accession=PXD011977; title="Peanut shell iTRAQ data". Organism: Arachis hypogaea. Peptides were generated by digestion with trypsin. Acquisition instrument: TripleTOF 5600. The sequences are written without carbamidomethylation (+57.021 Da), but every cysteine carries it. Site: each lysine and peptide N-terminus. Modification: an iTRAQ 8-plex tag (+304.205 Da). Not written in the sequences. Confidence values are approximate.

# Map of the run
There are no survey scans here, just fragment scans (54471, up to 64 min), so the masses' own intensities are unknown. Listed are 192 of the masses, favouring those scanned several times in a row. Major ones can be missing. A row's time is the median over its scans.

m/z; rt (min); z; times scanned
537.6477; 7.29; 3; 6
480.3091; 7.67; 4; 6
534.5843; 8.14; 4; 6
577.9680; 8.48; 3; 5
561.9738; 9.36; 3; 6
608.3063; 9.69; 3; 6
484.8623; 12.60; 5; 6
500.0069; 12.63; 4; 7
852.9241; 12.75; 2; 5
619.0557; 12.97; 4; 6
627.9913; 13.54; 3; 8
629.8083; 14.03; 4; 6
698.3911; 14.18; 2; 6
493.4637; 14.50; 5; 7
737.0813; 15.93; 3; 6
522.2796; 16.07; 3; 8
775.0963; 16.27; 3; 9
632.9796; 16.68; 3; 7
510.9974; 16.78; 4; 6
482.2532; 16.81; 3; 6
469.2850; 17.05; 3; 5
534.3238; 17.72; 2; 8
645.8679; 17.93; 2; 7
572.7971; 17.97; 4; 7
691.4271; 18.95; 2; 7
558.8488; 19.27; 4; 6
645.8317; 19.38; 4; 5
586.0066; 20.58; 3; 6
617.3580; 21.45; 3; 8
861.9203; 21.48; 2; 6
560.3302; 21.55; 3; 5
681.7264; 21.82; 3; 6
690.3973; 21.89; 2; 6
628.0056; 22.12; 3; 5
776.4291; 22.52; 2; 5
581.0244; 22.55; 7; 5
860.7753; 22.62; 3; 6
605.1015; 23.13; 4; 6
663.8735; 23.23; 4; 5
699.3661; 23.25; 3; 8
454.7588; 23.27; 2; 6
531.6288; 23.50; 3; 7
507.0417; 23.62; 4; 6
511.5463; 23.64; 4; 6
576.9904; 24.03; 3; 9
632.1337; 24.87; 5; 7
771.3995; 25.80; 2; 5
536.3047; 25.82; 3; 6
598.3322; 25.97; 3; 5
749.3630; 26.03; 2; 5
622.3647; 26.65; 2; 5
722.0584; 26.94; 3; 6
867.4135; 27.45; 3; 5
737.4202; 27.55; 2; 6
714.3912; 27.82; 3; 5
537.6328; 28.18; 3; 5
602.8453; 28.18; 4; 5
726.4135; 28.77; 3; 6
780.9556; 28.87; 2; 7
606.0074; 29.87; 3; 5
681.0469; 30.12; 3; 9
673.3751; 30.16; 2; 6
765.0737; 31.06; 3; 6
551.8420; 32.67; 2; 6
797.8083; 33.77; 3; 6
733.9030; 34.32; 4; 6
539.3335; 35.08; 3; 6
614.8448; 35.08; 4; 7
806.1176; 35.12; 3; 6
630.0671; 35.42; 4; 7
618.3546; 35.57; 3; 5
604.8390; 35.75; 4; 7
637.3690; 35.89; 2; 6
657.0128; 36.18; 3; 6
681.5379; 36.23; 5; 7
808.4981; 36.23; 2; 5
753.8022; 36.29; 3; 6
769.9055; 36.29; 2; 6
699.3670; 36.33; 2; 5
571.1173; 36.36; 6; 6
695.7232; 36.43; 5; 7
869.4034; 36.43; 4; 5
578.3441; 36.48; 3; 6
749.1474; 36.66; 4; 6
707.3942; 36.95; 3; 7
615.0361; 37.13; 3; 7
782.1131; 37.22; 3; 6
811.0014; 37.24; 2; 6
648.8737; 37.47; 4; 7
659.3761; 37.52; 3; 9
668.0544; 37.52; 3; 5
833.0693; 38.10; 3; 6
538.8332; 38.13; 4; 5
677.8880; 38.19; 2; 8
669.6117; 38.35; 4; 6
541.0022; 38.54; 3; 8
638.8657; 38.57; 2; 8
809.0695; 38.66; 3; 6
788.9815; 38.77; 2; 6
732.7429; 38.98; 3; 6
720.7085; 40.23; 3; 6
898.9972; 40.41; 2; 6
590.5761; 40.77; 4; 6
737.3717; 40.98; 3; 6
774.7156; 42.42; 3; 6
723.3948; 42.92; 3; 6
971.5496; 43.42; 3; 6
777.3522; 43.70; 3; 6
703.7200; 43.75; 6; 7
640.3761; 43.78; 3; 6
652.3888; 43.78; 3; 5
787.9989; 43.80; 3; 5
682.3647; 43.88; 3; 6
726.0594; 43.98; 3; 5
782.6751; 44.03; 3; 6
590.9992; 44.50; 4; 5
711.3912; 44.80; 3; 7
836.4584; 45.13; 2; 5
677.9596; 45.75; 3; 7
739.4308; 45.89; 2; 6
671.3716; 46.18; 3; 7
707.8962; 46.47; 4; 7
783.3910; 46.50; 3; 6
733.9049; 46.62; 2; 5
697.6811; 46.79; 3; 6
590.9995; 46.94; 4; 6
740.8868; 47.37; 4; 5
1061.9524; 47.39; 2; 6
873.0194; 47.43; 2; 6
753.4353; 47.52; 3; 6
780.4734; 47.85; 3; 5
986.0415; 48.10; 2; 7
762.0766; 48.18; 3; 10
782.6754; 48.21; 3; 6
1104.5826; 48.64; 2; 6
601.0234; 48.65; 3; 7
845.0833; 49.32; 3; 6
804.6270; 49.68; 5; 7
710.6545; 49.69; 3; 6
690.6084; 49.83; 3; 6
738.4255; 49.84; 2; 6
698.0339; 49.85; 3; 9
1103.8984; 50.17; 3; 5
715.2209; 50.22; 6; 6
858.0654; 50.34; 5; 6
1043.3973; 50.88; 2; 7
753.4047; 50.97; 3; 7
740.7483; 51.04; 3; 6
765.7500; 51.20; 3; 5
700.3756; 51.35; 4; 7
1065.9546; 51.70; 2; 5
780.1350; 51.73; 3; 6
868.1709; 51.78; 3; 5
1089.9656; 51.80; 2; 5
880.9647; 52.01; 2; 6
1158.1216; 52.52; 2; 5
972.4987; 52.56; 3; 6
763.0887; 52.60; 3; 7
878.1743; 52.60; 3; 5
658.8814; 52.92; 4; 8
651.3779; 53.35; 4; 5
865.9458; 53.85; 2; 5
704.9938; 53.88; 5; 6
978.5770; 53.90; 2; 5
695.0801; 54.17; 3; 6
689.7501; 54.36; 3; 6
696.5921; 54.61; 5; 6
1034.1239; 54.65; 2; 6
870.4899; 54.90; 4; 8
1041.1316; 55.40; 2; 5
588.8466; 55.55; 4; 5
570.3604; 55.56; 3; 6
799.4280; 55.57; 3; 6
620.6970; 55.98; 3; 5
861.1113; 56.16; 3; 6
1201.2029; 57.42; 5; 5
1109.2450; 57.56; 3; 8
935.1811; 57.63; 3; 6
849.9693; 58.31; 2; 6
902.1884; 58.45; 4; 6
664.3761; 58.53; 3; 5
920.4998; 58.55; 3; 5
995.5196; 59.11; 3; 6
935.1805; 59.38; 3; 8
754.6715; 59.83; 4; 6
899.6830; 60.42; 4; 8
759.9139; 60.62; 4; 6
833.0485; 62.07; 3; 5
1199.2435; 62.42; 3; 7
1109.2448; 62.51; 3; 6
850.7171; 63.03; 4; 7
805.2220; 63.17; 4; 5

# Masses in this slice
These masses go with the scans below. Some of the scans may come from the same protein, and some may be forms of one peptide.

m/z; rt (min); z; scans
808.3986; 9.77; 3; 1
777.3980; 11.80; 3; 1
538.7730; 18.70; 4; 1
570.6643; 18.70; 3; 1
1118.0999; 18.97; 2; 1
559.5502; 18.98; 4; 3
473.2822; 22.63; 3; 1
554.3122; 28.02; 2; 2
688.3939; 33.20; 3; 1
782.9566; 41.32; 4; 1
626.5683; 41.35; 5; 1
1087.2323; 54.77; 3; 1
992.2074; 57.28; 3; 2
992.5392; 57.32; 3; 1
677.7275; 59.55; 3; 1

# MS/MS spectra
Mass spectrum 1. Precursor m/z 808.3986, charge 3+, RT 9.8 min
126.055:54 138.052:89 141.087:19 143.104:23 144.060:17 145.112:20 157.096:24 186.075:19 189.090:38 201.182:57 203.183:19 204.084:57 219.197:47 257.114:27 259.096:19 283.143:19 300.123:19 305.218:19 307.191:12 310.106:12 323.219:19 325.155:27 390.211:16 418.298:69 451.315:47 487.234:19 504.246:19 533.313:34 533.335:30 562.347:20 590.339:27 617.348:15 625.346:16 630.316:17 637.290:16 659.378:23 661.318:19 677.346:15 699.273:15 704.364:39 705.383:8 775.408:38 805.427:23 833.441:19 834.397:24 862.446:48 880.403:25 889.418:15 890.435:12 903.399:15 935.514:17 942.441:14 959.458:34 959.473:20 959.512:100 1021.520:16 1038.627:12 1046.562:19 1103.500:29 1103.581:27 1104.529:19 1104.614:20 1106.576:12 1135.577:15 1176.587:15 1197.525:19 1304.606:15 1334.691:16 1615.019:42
Putative IDs:
  LN(+0.98)GNETSNNAGSPSASLNSAGR, probability 0.98
From: J domain-containing protein (Ahy_A06g030759, A0A445CXA3)
Explained peaks:
390.211 → y4
418.298 → b1
487.234 → y5-NH3
504.246 → y5
562.347 → a3
590.339 → b3
617.348 → y6
704.364 → y7
775.408 → y8
833.441 → b5
862.446 → y9
959.473 → y10
1021.520 → b7

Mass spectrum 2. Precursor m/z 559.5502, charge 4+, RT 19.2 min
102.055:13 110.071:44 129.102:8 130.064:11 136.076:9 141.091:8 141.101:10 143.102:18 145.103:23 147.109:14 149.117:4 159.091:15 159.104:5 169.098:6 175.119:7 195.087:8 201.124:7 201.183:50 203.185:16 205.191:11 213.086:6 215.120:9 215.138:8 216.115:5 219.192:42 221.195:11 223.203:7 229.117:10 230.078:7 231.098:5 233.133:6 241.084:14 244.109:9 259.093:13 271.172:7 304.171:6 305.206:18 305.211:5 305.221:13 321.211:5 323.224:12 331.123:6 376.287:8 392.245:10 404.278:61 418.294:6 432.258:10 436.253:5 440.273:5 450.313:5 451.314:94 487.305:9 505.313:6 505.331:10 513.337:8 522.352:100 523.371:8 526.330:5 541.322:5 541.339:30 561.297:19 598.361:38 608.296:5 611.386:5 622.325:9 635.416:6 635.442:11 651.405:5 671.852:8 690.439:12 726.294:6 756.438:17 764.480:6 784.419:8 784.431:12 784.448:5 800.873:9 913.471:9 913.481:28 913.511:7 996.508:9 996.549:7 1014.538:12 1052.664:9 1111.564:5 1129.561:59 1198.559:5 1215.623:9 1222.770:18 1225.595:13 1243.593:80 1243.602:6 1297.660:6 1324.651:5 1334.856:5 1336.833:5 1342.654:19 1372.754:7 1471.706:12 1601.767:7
Putative IDs:
  VHGWETDNVEEIAK, probability 0.99
From: Adenosine kinase (Ahy_A02g005504, A0A445E7D6)
Explained peaks:
102.055 → immonium E
110.071 → immonium H
159.091 → immonium W
195.087 → int(HG)
201.124 → int(VE-CO)
213.086 → int(ET-H2O)
229.117 → int(VE)
230.078 → int(DN)
231.098 → int(ET)
241.084 → int(EE-H2O)
244.109 → int(GW)
259.093 → int(EE)
271.172 → b2++
305.211 → whole tag
331.123 → int(TDN)
376.287 → a1
404.278 → b1
451.314 → y1
505.331 → y2-NH3
513.337 → a2
522.352 → y2
541.339 → b2
598.361 → b3
635.442 → y3
764.480 → y4
784.448 → b4
800.873 → b11++
913.481 → b5
996.508 → b6-H2O
1014.538 → b6
1111.564 → b7-H2O
1129.561 → b7
1225.595 → b8-H2O
1243.602 → b8
1324.651 → b9-H2O
1342.654 → b9
1471.706 → b10

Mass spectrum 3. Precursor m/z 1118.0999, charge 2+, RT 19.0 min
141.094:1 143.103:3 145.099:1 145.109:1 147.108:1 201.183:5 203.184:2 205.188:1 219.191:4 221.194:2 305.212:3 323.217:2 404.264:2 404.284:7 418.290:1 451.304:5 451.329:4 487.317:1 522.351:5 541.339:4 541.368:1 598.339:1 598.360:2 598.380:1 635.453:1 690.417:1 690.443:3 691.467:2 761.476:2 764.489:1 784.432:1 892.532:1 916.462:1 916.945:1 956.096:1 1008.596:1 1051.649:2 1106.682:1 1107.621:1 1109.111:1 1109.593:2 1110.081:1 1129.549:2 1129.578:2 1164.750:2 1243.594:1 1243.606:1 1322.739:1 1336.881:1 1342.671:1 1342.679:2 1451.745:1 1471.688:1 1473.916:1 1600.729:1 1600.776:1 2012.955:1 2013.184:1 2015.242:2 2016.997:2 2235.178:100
Same neutral mass as scan 2, at another charge and at about the same time. Shared peaks include that scan's b3, b4, b7, b8, b9, b10, y2 and y4.
Putative IDs:
  VHGWETDNVEEIAK, probability 0.99
From: Adenosine kinase (Ahy_A02g005504, A0A445E7D6)
Explained peaks:
305.212 → whole tag
404.284 → b1
522.351 → y2
541.339 → b2
598.360 → b3
764.489 → y4
784.432 → b4
916.462 → y13++
1109.111 → parent-H2O++
1109.593 → parent-NH3++
1129.549 → b7
1243.606 → b8
1342.671 → b9
1451.745 → y10
1471.688 → b10
1600.776 → b11
2235.178 → parent

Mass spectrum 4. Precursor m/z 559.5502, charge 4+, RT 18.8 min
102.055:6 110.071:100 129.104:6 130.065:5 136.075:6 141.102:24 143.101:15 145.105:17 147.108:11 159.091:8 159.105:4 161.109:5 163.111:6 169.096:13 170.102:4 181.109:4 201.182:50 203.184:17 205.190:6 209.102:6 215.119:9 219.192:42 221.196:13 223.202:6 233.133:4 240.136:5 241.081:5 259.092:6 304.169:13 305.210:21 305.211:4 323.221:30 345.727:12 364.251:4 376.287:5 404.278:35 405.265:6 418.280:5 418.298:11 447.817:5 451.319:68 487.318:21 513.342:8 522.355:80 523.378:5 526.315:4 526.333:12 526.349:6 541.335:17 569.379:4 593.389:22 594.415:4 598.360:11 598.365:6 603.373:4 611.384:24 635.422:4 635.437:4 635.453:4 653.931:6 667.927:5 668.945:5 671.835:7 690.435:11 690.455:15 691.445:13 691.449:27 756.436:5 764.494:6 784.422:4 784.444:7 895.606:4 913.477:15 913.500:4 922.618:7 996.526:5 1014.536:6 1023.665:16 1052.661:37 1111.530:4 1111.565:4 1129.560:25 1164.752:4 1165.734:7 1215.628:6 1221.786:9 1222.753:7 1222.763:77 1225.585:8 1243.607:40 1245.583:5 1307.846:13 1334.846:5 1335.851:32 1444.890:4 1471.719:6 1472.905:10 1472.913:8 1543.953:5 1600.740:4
Same precursor as scan 2 and at about the same time. Shared peaks include that scan's b6, b7, b8, b10, y1, y2, y3 and y4.
Putative IDs:
  VHGWETDNVEEIAK, probability 0.99
From: Adenosine kinase (Ahy_A02g005504, A0A445E7D6)
Explained peaks:
102.055 → immonium E
110.071 → immonium H
159.091 → immonium W
305.211 → whole tag
376.287 → a1
404.278 → b1
451.319 → y1
513.342 → a2
522.355 → y2
541.335 → b2
598.360 → b3
635.437 → y3
671.835 → b9++
764.494 → y4
784.444 → b4
913.477 → b5
996.526 → b6-H2O
1014.536 → b6
1111.530 → b7-H2O
1129.560 → b7
1225.585 → b8-H2O
1243.607 → b8
1471.719 → b10
1600.740 → b11

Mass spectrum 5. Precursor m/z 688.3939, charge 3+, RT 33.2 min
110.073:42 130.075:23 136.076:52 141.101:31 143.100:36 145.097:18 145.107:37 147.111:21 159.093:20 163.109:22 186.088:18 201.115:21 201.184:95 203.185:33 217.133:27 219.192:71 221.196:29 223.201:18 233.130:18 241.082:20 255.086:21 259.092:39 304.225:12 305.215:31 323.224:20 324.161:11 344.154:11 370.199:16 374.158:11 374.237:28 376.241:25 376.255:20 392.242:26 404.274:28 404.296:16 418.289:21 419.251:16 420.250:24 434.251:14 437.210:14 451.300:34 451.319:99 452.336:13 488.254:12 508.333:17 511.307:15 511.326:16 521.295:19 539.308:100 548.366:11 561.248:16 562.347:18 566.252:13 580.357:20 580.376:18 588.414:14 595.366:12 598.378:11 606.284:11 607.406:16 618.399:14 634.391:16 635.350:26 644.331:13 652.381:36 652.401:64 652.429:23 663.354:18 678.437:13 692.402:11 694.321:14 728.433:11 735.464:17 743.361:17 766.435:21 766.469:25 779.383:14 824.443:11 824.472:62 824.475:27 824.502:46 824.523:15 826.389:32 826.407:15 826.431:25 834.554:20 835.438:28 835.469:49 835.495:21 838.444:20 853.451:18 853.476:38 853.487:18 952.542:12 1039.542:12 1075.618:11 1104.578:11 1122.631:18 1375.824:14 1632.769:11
Putative IDs:
  SFINSVTSVPFEK, probability 0.99
From: HECT-type E3 ubiquitin transferase (Ahy_B03g062033, A0A444ZT46)
Explained peaks:
392.242 → b1
451.319 → y1
511.307 → a2
521.295 → b2-H2O
539.308 → b2
562.347 → y2-H2O
580.357 → y2
634.391 → b3-H2O
652.401 → b3
766.435 → b4
824.475 → y4
835.469 → b5-H2O
853.476 → b5
952.542 → b6

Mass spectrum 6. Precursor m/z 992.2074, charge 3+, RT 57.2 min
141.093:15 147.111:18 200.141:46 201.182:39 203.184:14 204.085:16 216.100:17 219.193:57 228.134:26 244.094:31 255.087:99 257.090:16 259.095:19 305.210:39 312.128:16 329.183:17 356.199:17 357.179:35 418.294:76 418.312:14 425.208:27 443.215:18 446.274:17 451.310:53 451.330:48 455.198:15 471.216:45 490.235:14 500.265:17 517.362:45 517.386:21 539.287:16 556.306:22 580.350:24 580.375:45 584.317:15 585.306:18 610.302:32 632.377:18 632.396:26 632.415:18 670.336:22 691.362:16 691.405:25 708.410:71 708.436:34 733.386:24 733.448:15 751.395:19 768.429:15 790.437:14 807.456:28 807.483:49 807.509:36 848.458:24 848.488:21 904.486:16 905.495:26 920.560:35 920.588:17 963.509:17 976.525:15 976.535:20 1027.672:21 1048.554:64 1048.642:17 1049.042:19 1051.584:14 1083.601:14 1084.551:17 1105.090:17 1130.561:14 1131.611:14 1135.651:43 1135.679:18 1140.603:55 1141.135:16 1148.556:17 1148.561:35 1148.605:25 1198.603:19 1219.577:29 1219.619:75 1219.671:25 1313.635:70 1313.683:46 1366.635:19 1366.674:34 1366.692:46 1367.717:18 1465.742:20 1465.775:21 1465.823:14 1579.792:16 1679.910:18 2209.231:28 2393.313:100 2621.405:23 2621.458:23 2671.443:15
Putative IDs:
  LVDTN(+0.98)GAGDAFVGGFLSQLVQEK, probability 0.99
From: Adenosine kinase (Ahy_A02g005504, A0A445E7D6)
Explained peaks:
305.210 → whole tag
329.183 → int(LSQ)
418.294 → b1
451.310 → y1
517.362 → b2
580.350 → y2
632.396 → b3
691.405 → y3-NH3
708.410 → y3
733.448 → b4
807.483 → y4
848.458 → b5
905.495 → b6
920.560 → y5
976.525 → b7
1048.642 → y6
1130.561 → b9-H2O
1135.651 → y7
1148.561 → b9
1219.619 → b10
1366.674 → b11
1465.742 → b12
1579.792 → b14

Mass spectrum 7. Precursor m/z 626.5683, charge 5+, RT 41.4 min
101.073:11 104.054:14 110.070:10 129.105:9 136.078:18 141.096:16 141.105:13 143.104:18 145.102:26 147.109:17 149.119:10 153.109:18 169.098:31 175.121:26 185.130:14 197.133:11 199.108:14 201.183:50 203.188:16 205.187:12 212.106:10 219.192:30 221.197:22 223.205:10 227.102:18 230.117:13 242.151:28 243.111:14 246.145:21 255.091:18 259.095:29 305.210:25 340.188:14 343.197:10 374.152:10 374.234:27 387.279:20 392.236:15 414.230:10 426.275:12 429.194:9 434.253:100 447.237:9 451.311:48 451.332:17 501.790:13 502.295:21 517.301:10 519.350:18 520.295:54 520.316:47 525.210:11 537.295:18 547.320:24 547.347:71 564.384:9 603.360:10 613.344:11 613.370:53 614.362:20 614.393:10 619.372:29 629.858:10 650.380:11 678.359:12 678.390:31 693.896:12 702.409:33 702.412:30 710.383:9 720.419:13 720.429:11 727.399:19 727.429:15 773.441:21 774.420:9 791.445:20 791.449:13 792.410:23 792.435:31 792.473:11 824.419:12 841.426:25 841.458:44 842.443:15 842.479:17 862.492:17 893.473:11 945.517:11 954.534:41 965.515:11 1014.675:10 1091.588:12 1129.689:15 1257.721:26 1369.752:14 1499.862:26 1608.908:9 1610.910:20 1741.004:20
Putative IDs:
  SQVTAATGAIALIQLQEDMKK, probability 0.99
From: J domain-containing protein (Ahy_A06g030759, A0A445CXA3)
Explained peaks:
104.054 → immonium M
242.151 → int(GAI)
305.210 → whole tag
343.197 → int(VTAA)
392.236 → b1
451.311 → y1
502.295 → b2-H2O
520.295 → b2
619.372 → b3
629.858 → y5++
693.896 → y6++
702.409 → b4-H2O
720.419 → b4
773.441 → b5-H2O
774.420 → b5-NH3
791.449 → b5
862.492 → b6
945.517 → b7-H2O
954.534 → y11-NH3++
1014.675 → y3
1091.588 → b9
1129.689 → y4
1257.721 → b11-H2O
1369.752 → y6-NH3
1499.862 → y7
1610.910 → y8-NH3
1741.004 → y9

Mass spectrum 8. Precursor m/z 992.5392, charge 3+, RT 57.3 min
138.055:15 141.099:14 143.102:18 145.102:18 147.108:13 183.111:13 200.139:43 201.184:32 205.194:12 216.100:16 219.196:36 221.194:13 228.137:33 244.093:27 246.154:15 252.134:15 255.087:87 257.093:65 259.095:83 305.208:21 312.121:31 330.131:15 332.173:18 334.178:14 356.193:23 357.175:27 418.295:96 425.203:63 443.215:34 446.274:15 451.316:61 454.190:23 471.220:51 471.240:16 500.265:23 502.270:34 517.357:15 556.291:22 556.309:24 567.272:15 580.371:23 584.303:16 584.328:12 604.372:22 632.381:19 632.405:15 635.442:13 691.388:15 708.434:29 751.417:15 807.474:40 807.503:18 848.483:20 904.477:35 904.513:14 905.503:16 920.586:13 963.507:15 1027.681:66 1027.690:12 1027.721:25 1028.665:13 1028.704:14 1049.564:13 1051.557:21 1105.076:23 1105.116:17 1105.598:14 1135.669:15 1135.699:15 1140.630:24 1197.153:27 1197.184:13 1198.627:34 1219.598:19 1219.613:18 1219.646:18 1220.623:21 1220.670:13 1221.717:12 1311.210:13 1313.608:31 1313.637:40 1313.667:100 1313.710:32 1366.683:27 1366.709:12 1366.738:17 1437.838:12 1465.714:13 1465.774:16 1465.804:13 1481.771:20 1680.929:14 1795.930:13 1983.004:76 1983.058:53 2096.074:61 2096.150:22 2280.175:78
Putative IDs:
  LVDTN(+0.98)GAGDAFVGGFLSQLVQEK via the M+1 peak, probability 0.90
From: Adenosine kinase (Ahy_A02g005504, A0A445E7D6)
Explained peaks:
418.295 → b1
451.316 → y1
517.357 → b2
580.371 → y2
632.381 → b3
691.388 → y3-NH3
807.474 → y4
848.483 → b5
905.503 → b6
920.586 → y5
1135.669 → y7
1219.613 → b10
1220.623 → y21-H2O++
1366.683 → b11
1465.774 → b12

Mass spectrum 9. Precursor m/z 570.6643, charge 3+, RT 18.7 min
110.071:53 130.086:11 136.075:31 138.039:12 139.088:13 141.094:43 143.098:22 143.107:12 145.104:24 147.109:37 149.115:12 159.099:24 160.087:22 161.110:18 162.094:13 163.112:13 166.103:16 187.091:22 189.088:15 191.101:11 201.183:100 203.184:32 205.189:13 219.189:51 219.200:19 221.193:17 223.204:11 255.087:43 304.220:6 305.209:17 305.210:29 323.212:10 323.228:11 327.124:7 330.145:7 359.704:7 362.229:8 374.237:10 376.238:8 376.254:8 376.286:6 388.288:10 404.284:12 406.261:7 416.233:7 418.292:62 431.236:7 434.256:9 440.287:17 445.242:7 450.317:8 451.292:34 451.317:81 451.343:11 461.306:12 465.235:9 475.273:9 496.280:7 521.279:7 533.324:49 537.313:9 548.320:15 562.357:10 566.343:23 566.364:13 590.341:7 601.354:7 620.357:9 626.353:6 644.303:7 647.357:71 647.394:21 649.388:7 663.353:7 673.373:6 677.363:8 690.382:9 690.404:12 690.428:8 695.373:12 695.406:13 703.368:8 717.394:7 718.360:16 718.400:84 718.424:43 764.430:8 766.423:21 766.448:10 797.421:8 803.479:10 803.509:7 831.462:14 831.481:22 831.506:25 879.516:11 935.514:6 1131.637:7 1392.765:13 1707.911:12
Putative IDs:
  LN(+0.98)NAILAEDK, probability 0.98
From: Adenosine kinase (Ahy_A02g005504, A0A445E7D6)
Explained peaks:
305.210 → whole tag
418.292 → b1
451.317 → y1
533.324 → b2
566.343 → y2
647.357 → b3
690.404 → a4
718.400 → b4
766.423 → y4
831.481 → b5
879.516 → y5

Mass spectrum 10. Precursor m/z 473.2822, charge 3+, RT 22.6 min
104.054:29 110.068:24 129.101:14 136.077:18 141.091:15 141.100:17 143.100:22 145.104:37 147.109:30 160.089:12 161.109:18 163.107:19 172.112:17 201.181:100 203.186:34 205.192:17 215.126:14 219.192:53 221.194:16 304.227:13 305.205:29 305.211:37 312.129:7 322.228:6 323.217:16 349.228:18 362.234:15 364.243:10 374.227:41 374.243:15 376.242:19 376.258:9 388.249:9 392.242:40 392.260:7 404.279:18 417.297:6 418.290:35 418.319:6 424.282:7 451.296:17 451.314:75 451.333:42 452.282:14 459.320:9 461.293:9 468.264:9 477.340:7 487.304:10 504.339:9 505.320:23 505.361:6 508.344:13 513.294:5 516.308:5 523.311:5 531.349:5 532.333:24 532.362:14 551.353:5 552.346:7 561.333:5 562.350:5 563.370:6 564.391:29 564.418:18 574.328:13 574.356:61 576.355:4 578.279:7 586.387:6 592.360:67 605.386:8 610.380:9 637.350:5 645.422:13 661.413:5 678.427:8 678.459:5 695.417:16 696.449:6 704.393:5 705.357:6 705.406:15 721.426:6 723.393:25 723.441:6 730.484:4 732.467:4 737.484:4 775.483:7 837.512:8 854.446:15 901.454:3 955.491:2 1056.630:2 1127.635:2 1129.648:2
Putative IDs:
  SLSMMLK, probability 0.80
From: HECT-type E3 ubiquitin transferase (Ahy_B03g062033, A0A444ZT46), if the peptide is right
Explained peaks:
104.054 → immonium M
305.211 → whole tag
364.243 → a1
392.242 → b1
451.314 → y1
477.340 → a2
487.304 → b2-H2O
505.320 → b2
564.391 → y2
574.356 → b3-H2O
592.360 → b3
678.427 → y3-NH3
723.393 → b4
854.446 → b5

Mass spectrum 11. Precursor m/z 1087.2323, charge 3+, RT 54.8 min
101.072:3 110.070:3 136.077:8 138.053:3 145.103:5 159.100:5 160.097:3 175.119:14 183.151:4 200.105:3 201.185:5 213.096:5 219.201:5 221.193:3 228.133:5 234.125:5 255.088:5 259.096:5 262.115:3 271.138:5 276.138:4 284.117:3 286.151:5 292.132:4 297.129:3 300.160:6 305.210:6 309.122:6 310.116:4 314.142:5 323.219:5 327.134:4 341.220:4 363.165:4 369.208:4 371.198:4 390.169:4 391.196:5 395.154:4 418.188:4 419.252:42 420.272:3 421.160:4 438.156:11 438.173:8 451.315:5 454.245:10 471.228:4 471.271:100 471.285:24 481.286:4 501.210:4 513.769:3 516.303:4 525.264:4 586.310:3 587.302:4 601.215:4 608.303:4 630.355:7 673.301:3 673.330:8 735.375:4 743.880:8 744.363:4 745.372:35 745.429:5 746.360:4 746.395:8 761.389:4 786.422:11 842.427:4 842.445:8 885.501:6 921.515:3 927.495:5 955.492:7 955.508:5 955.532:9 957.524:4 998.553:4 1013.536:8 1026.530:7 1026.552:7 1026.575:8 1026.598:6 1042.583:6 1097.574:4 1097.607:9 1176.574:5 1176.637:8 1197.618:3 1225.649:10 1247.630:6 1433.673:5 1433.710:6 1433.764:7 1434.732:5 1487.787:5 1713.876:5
Putative IDs:
  NPNDPLAAQNFQVLGEAYQVLSDPAQR, probability 0.99
From: J domain-containing protein (Ahy_A06g030759, A0A445CXA3)
Explained peaks:
136.077 → immonium Y
175.119 → y1
228.133 → int(QV)
271.138 → int(AAQ)
286.151 → y2-NH3
305.210 → whole tag
341.220 → int(QVL)
363.165 → int(AYQ)
391.196 → int(YQV)
419.252 → b1
454.245 → y4-NH3
471.271 → y4
516.303 → b2
608.303 → int(PNDPLA)
630.355 → b3
673.330 → y6
745.372 → b4
786.422 → y7
842.427 → b5
955.508 → b6
998.553 → a7
1013.536 → y9
1026.552 → b7
1097.574 → b8
1225.649 → b9
1247.630 → y11
1433.710 → y13
1713.876 → b13

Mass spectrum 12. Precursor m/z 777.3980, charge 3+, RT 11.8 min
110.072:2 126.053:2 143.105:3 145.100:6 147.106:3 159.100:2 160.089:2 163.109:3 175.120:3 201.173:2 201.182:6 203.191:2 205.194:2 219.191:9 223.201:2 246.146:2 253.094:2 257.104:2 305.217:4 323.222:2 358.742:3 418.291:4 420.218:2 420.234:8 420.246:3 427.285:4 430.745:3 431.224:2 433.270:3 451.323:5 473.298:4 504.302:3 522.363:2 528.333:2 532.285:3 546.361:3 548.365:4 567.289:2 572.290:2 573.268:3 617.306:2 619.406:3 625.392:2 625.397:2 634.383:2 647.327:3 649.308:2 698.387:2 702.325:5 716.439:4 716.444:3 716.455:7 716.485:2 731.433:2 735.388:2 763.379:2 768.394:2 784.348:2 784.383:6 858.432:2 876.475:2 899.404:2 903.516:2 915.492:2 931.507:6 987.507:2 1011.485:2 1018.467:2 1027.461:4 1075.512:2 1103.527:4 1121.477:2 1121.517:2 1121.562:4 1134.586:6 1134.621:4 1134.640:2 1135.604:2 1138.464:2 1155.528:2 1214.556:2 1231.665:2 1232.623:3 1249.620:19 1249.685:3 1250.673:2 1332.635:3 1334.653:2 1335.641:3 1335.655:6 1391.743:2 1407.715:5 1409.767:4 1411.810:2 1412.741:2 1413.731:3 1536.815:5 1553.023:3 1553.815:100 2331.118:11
Putative IDs:
  LQANEAIMQQDHDNATAR, probability 0.90
From: HECT-type E3 ubiquitin transferase (Ahy_B03g062033, A0A444ZT46)
Explained peaks:
110.072 → immonium H
175.120 → y1
305.217 → whole tag
418.291 → b1
532.285 → y5
546.361 → b2
647.327 → y6
731.433 → b4
784.383 → y7
899.404 → y8
931.507 → b6
1027.461 → y9
1155.528 → y10
1413.731 → b10-H2O

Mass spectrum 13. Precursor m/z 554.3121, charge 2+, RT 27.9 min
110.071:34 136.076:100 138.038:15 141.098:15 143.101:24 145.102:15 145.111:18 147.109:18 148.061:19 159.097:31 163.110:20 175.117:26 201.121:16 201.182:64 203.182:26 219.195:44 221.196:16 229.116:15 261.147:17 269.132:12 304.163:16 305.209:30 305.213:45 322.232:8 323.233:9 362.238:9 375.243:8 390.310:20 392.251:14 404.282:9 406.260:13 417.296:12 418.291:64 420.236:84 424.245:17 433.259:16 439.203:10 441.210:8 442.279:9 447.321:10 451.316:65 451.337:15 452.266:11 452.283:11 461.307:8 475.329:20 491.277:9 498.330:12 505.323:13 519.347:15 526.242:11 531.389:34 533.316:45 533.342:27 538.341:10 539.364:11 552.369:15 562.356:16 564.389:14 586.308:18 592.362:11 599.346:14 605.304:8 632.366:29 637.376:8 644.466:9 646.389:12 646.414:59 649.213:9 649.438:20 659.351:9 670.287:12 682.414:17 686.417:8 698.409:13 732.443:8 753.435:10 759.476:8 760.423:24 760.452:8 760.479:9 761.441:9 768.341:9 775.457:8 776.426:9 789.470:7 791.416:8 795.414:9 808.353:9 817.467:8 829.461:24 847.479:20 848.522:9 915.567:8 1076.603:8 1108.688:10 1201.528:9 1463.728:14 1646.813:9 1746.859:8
Putative IDs:
  DLINSLE, probability 0.98
From: phosphoserine phosphatase (Ahy_B10g105265, A0A444X7N1)
Explained peaks:
148.061 → y1
261.147 → y2
305.213 → whole tag
392.251 → a1
420.236 → b1
505.323 → a2
533.316 → b2
646.414 → b3
760.452 → b4
829.461 → b5-H2O
847.479 → b5

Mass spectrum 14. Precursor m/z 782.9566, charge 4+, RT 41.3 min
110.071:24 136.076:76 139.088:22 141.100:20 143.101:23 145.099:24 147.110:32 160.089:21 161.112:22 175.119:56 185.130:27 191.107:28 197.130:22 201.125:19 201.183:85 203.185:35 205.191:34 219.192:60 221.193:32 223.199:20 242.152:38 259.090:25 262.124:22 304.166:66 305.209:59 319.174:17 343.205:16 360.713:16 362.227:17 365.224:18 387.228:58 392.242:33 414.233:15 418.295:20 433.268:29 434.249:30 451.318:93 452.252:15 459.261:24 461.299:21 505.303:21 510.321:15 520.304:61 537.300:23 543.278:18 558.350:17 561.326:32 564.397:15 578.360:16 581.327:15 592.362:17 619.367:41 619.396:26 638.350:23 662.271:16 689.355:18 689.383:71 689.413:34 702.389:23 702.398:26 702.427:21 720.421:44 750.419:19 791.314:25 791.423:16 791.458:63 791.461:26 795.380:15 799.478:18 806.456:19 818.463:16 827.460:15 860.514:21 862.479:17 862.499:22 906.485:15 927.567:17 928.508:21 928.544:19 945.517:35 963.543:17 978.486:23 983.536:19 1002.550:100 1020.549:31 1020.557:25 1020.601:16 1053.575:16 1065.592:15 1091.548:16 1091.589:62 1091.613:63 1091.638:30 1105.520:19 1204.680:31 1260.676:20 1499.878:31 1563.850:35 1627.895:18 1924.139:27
Same neutral mass as scan 7, at another charge and at about the same time. Shared peaks include scan 7's b2, b3, b4, b5, b6, b9, y1 and y7.
Putative IDs:
  SQVTAATGAIALIQLQEDMKK, probability 0.99
From: J domain-containing protein (Ahy_A06g030759, A0A445CXA3)
Explained peaks:
242.152 → int(GAI)
392.242 → b1
451.318 → y1
520.304 → b2
619.367 → b3
702.398 → b4-H2O
720.421 → b4
791.458 → b5
862.499 → b6
927.567 → y10++
945.517 → b7-H2O
963.543 → b7
1002.550 → b8-H2O
1020.557 → b8
1091.589 → b9
1204.680 → b10
1499.878 → y7

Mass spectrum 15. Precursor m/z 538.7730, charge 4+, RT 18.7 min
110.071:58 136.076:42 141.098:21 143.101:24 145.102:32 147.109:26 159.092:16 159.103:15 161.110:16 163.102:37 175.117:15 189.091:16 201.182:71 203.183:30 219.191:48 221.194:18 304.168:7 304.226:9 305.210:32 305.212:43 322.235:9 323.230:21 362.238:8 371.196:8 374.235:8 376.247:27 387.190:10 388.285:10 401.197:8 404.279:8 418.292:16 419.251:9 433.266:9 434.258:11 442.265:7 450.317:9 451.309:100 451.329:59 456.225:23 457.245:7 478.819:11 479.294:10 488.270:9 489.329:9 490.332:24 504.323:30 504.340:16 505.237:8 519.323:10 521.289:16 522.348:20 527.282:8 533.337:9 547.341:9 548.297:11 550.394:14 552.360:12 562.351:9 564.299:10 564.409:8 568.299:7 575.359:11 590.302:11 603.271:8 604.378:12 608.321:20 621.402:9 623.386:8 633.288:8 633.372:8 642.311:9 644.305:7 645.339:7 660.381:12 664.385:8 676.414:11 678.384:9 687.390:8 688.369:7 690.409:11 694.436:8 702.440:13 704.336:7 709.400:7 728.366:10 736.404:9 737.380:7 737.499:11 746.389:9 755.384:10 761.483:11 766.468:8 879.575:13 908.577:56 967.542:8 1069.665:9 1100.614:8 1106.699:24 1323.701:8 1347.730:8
Putative IDs:
  TDSFVLHNQYWGSHR via the M+1 peak, probability 0.55
From: Purple acid phosphatase (Ahy_A01g001269, A0A445EMV2), if the peptide is right
Explained peaks:
110.071 → immonium H
136.076 → immonium Y
159.092 → immonium W
175.117 → y1
305.212 → whole tag
456.225 → y4
521.289 → b2
590.302 → b3-H2O
608.321 → b3
642.311 → y5
737.380 → b4-H2O
746.389 → b10-H2O++
755.384 → b4
967.542 → b6

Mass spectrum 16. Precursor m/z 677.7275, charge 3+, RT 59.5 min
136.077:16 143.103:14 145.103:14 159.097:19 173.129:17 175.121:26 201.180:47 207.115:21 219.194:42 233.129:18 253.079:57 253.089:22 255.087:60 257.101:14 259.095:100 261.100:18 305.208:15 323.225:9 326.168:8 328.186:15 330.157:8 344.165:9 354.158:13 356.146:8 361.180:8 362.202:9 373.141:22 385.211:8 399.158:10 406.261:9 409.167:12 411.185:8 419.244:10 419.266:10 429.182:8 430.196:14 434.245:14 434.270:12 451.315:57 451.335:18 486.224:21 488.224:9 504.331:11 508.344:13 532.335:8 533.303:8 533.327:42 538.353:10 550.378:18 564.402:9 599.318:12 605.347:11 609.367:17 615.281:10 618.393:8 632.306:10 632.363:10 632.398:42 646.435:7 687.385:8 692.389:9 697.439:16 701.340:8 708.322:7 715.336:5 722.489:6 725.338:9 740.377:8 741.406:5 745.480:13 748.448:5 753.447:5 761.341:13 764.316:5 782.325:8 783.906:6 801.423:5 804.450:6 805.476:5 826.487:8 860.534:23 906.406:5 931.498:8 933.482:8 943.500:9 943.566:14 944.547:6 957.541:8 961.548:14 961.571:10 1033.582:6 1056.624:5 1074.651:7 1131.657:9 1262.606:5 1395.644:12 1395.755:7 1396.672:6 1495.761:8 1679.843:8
Putative IDs:
  EVVLDTLMEFVK, probability 0.99
From: CCAAT-binding factor domain-containing protein (Ahy_B01g053715, A0A445ASC5)
Explained peaks:
406.261 → a1
451.315 → y1
533.327 → b2
550.378 → y2
632.398 → b3
741.406 → y10-NH3++
745.480 → b4
826.487 → y4
957.541 → y5
961.548 → b6
1056.624 → b7-H2O
1074.651 → b7

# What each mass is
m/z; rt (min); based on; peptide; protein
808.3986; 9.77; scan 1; LN(+0.98)GNETSNNAGSPSASLNSAGR; J domain-containing protein (A0A445CXA3)
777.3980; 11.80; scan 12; LQANEAIMQQDHDNATAR; HECT-type E3 ubiquitin transferase (A0A444ZT46)
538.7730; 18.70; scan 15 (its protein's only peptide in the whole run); TDSFVLHNQYWGSHR via the M+1 peak (uncertain); Purple acid phosphatase (A0A445EMV2), if the peptide is right (rests on one peptide)
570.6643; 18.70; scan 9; LN(+0.98)NAILAEDK; Adenosine kinase (A0A445E7D6)
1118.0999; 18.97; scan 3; VHGWETDNVEEIAK; Adenosine kinase (A0A445E7D6)
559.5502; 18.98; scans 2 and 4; VHGWETDNVEEIAK; Adenosine kinase (A0A445E7D6)
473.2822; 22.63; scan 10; SLSMMLK (uncertain); HECT-type E3 ubiquitin transferase (A0A444ZT46), if the peptide is right
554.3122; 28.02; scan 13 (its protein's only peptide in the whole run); DLINSLE; phosphoserine phosphatase (A0A444X7N1) (rests on one peptide)
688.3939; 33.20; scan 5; SFINSVTSVPFEK; HECT-type E3 ubiquitin transferase (A0A444ZT46)
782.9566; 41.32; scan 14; SQVTAATGAIALIQLQEDMKK; J domain-containing protein (A0A445CXA3)
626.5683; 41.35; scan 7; SQVTAATGAIALIQLQEDMKK; J domain-containing protein (A0A445CXA3)
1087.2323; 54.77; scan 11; NPNDPLAAQNFQVLGEAYQVLSDPAQR; J domain-containing protein (A0A445CXA3)
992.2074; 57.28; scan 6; LVDTN(+0.98)GAGDAFVGGFLSQLVQEK; Adenosine kinase (A0A445E7D6)
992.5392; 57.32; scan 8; LVDTN(+0.98)GAGDAFVGGFLSQLVQEK via the M+1 peak; Adenosine kinase (A0A445E7D6)
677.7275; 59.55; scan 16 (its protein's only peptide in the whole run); EVVLDTLMEFVK; CCAAT-binding factor domain-containing protein (A0A445ASC5) (rests on one peptide)

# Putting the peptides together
- Scans 1, 7, 11 and 14: 3 peptides of J domain-containing protein (Ahy_A06g030759, A0A445CXA3). These scans cover residues 38-64, 220-240 and 334-355 of its 402 residues.
- Scans 2, 3, 4, 6, 8 and 9: 3 peptides of Adenosine kinase (Ahy_A02g005504, A0A445E7D6). These scans cover residues 36-45, 232-245 and 290-312 of its 343 residues.
- Scans 5 and 12: 2 peptides of HECT-type E3 ubiquitin transferase (Ahy_B03g062033, A0A444ZT46). These scans cover residues 17-29 and 3306-3323 of its 3776 residues. Scan 10 may belong here too.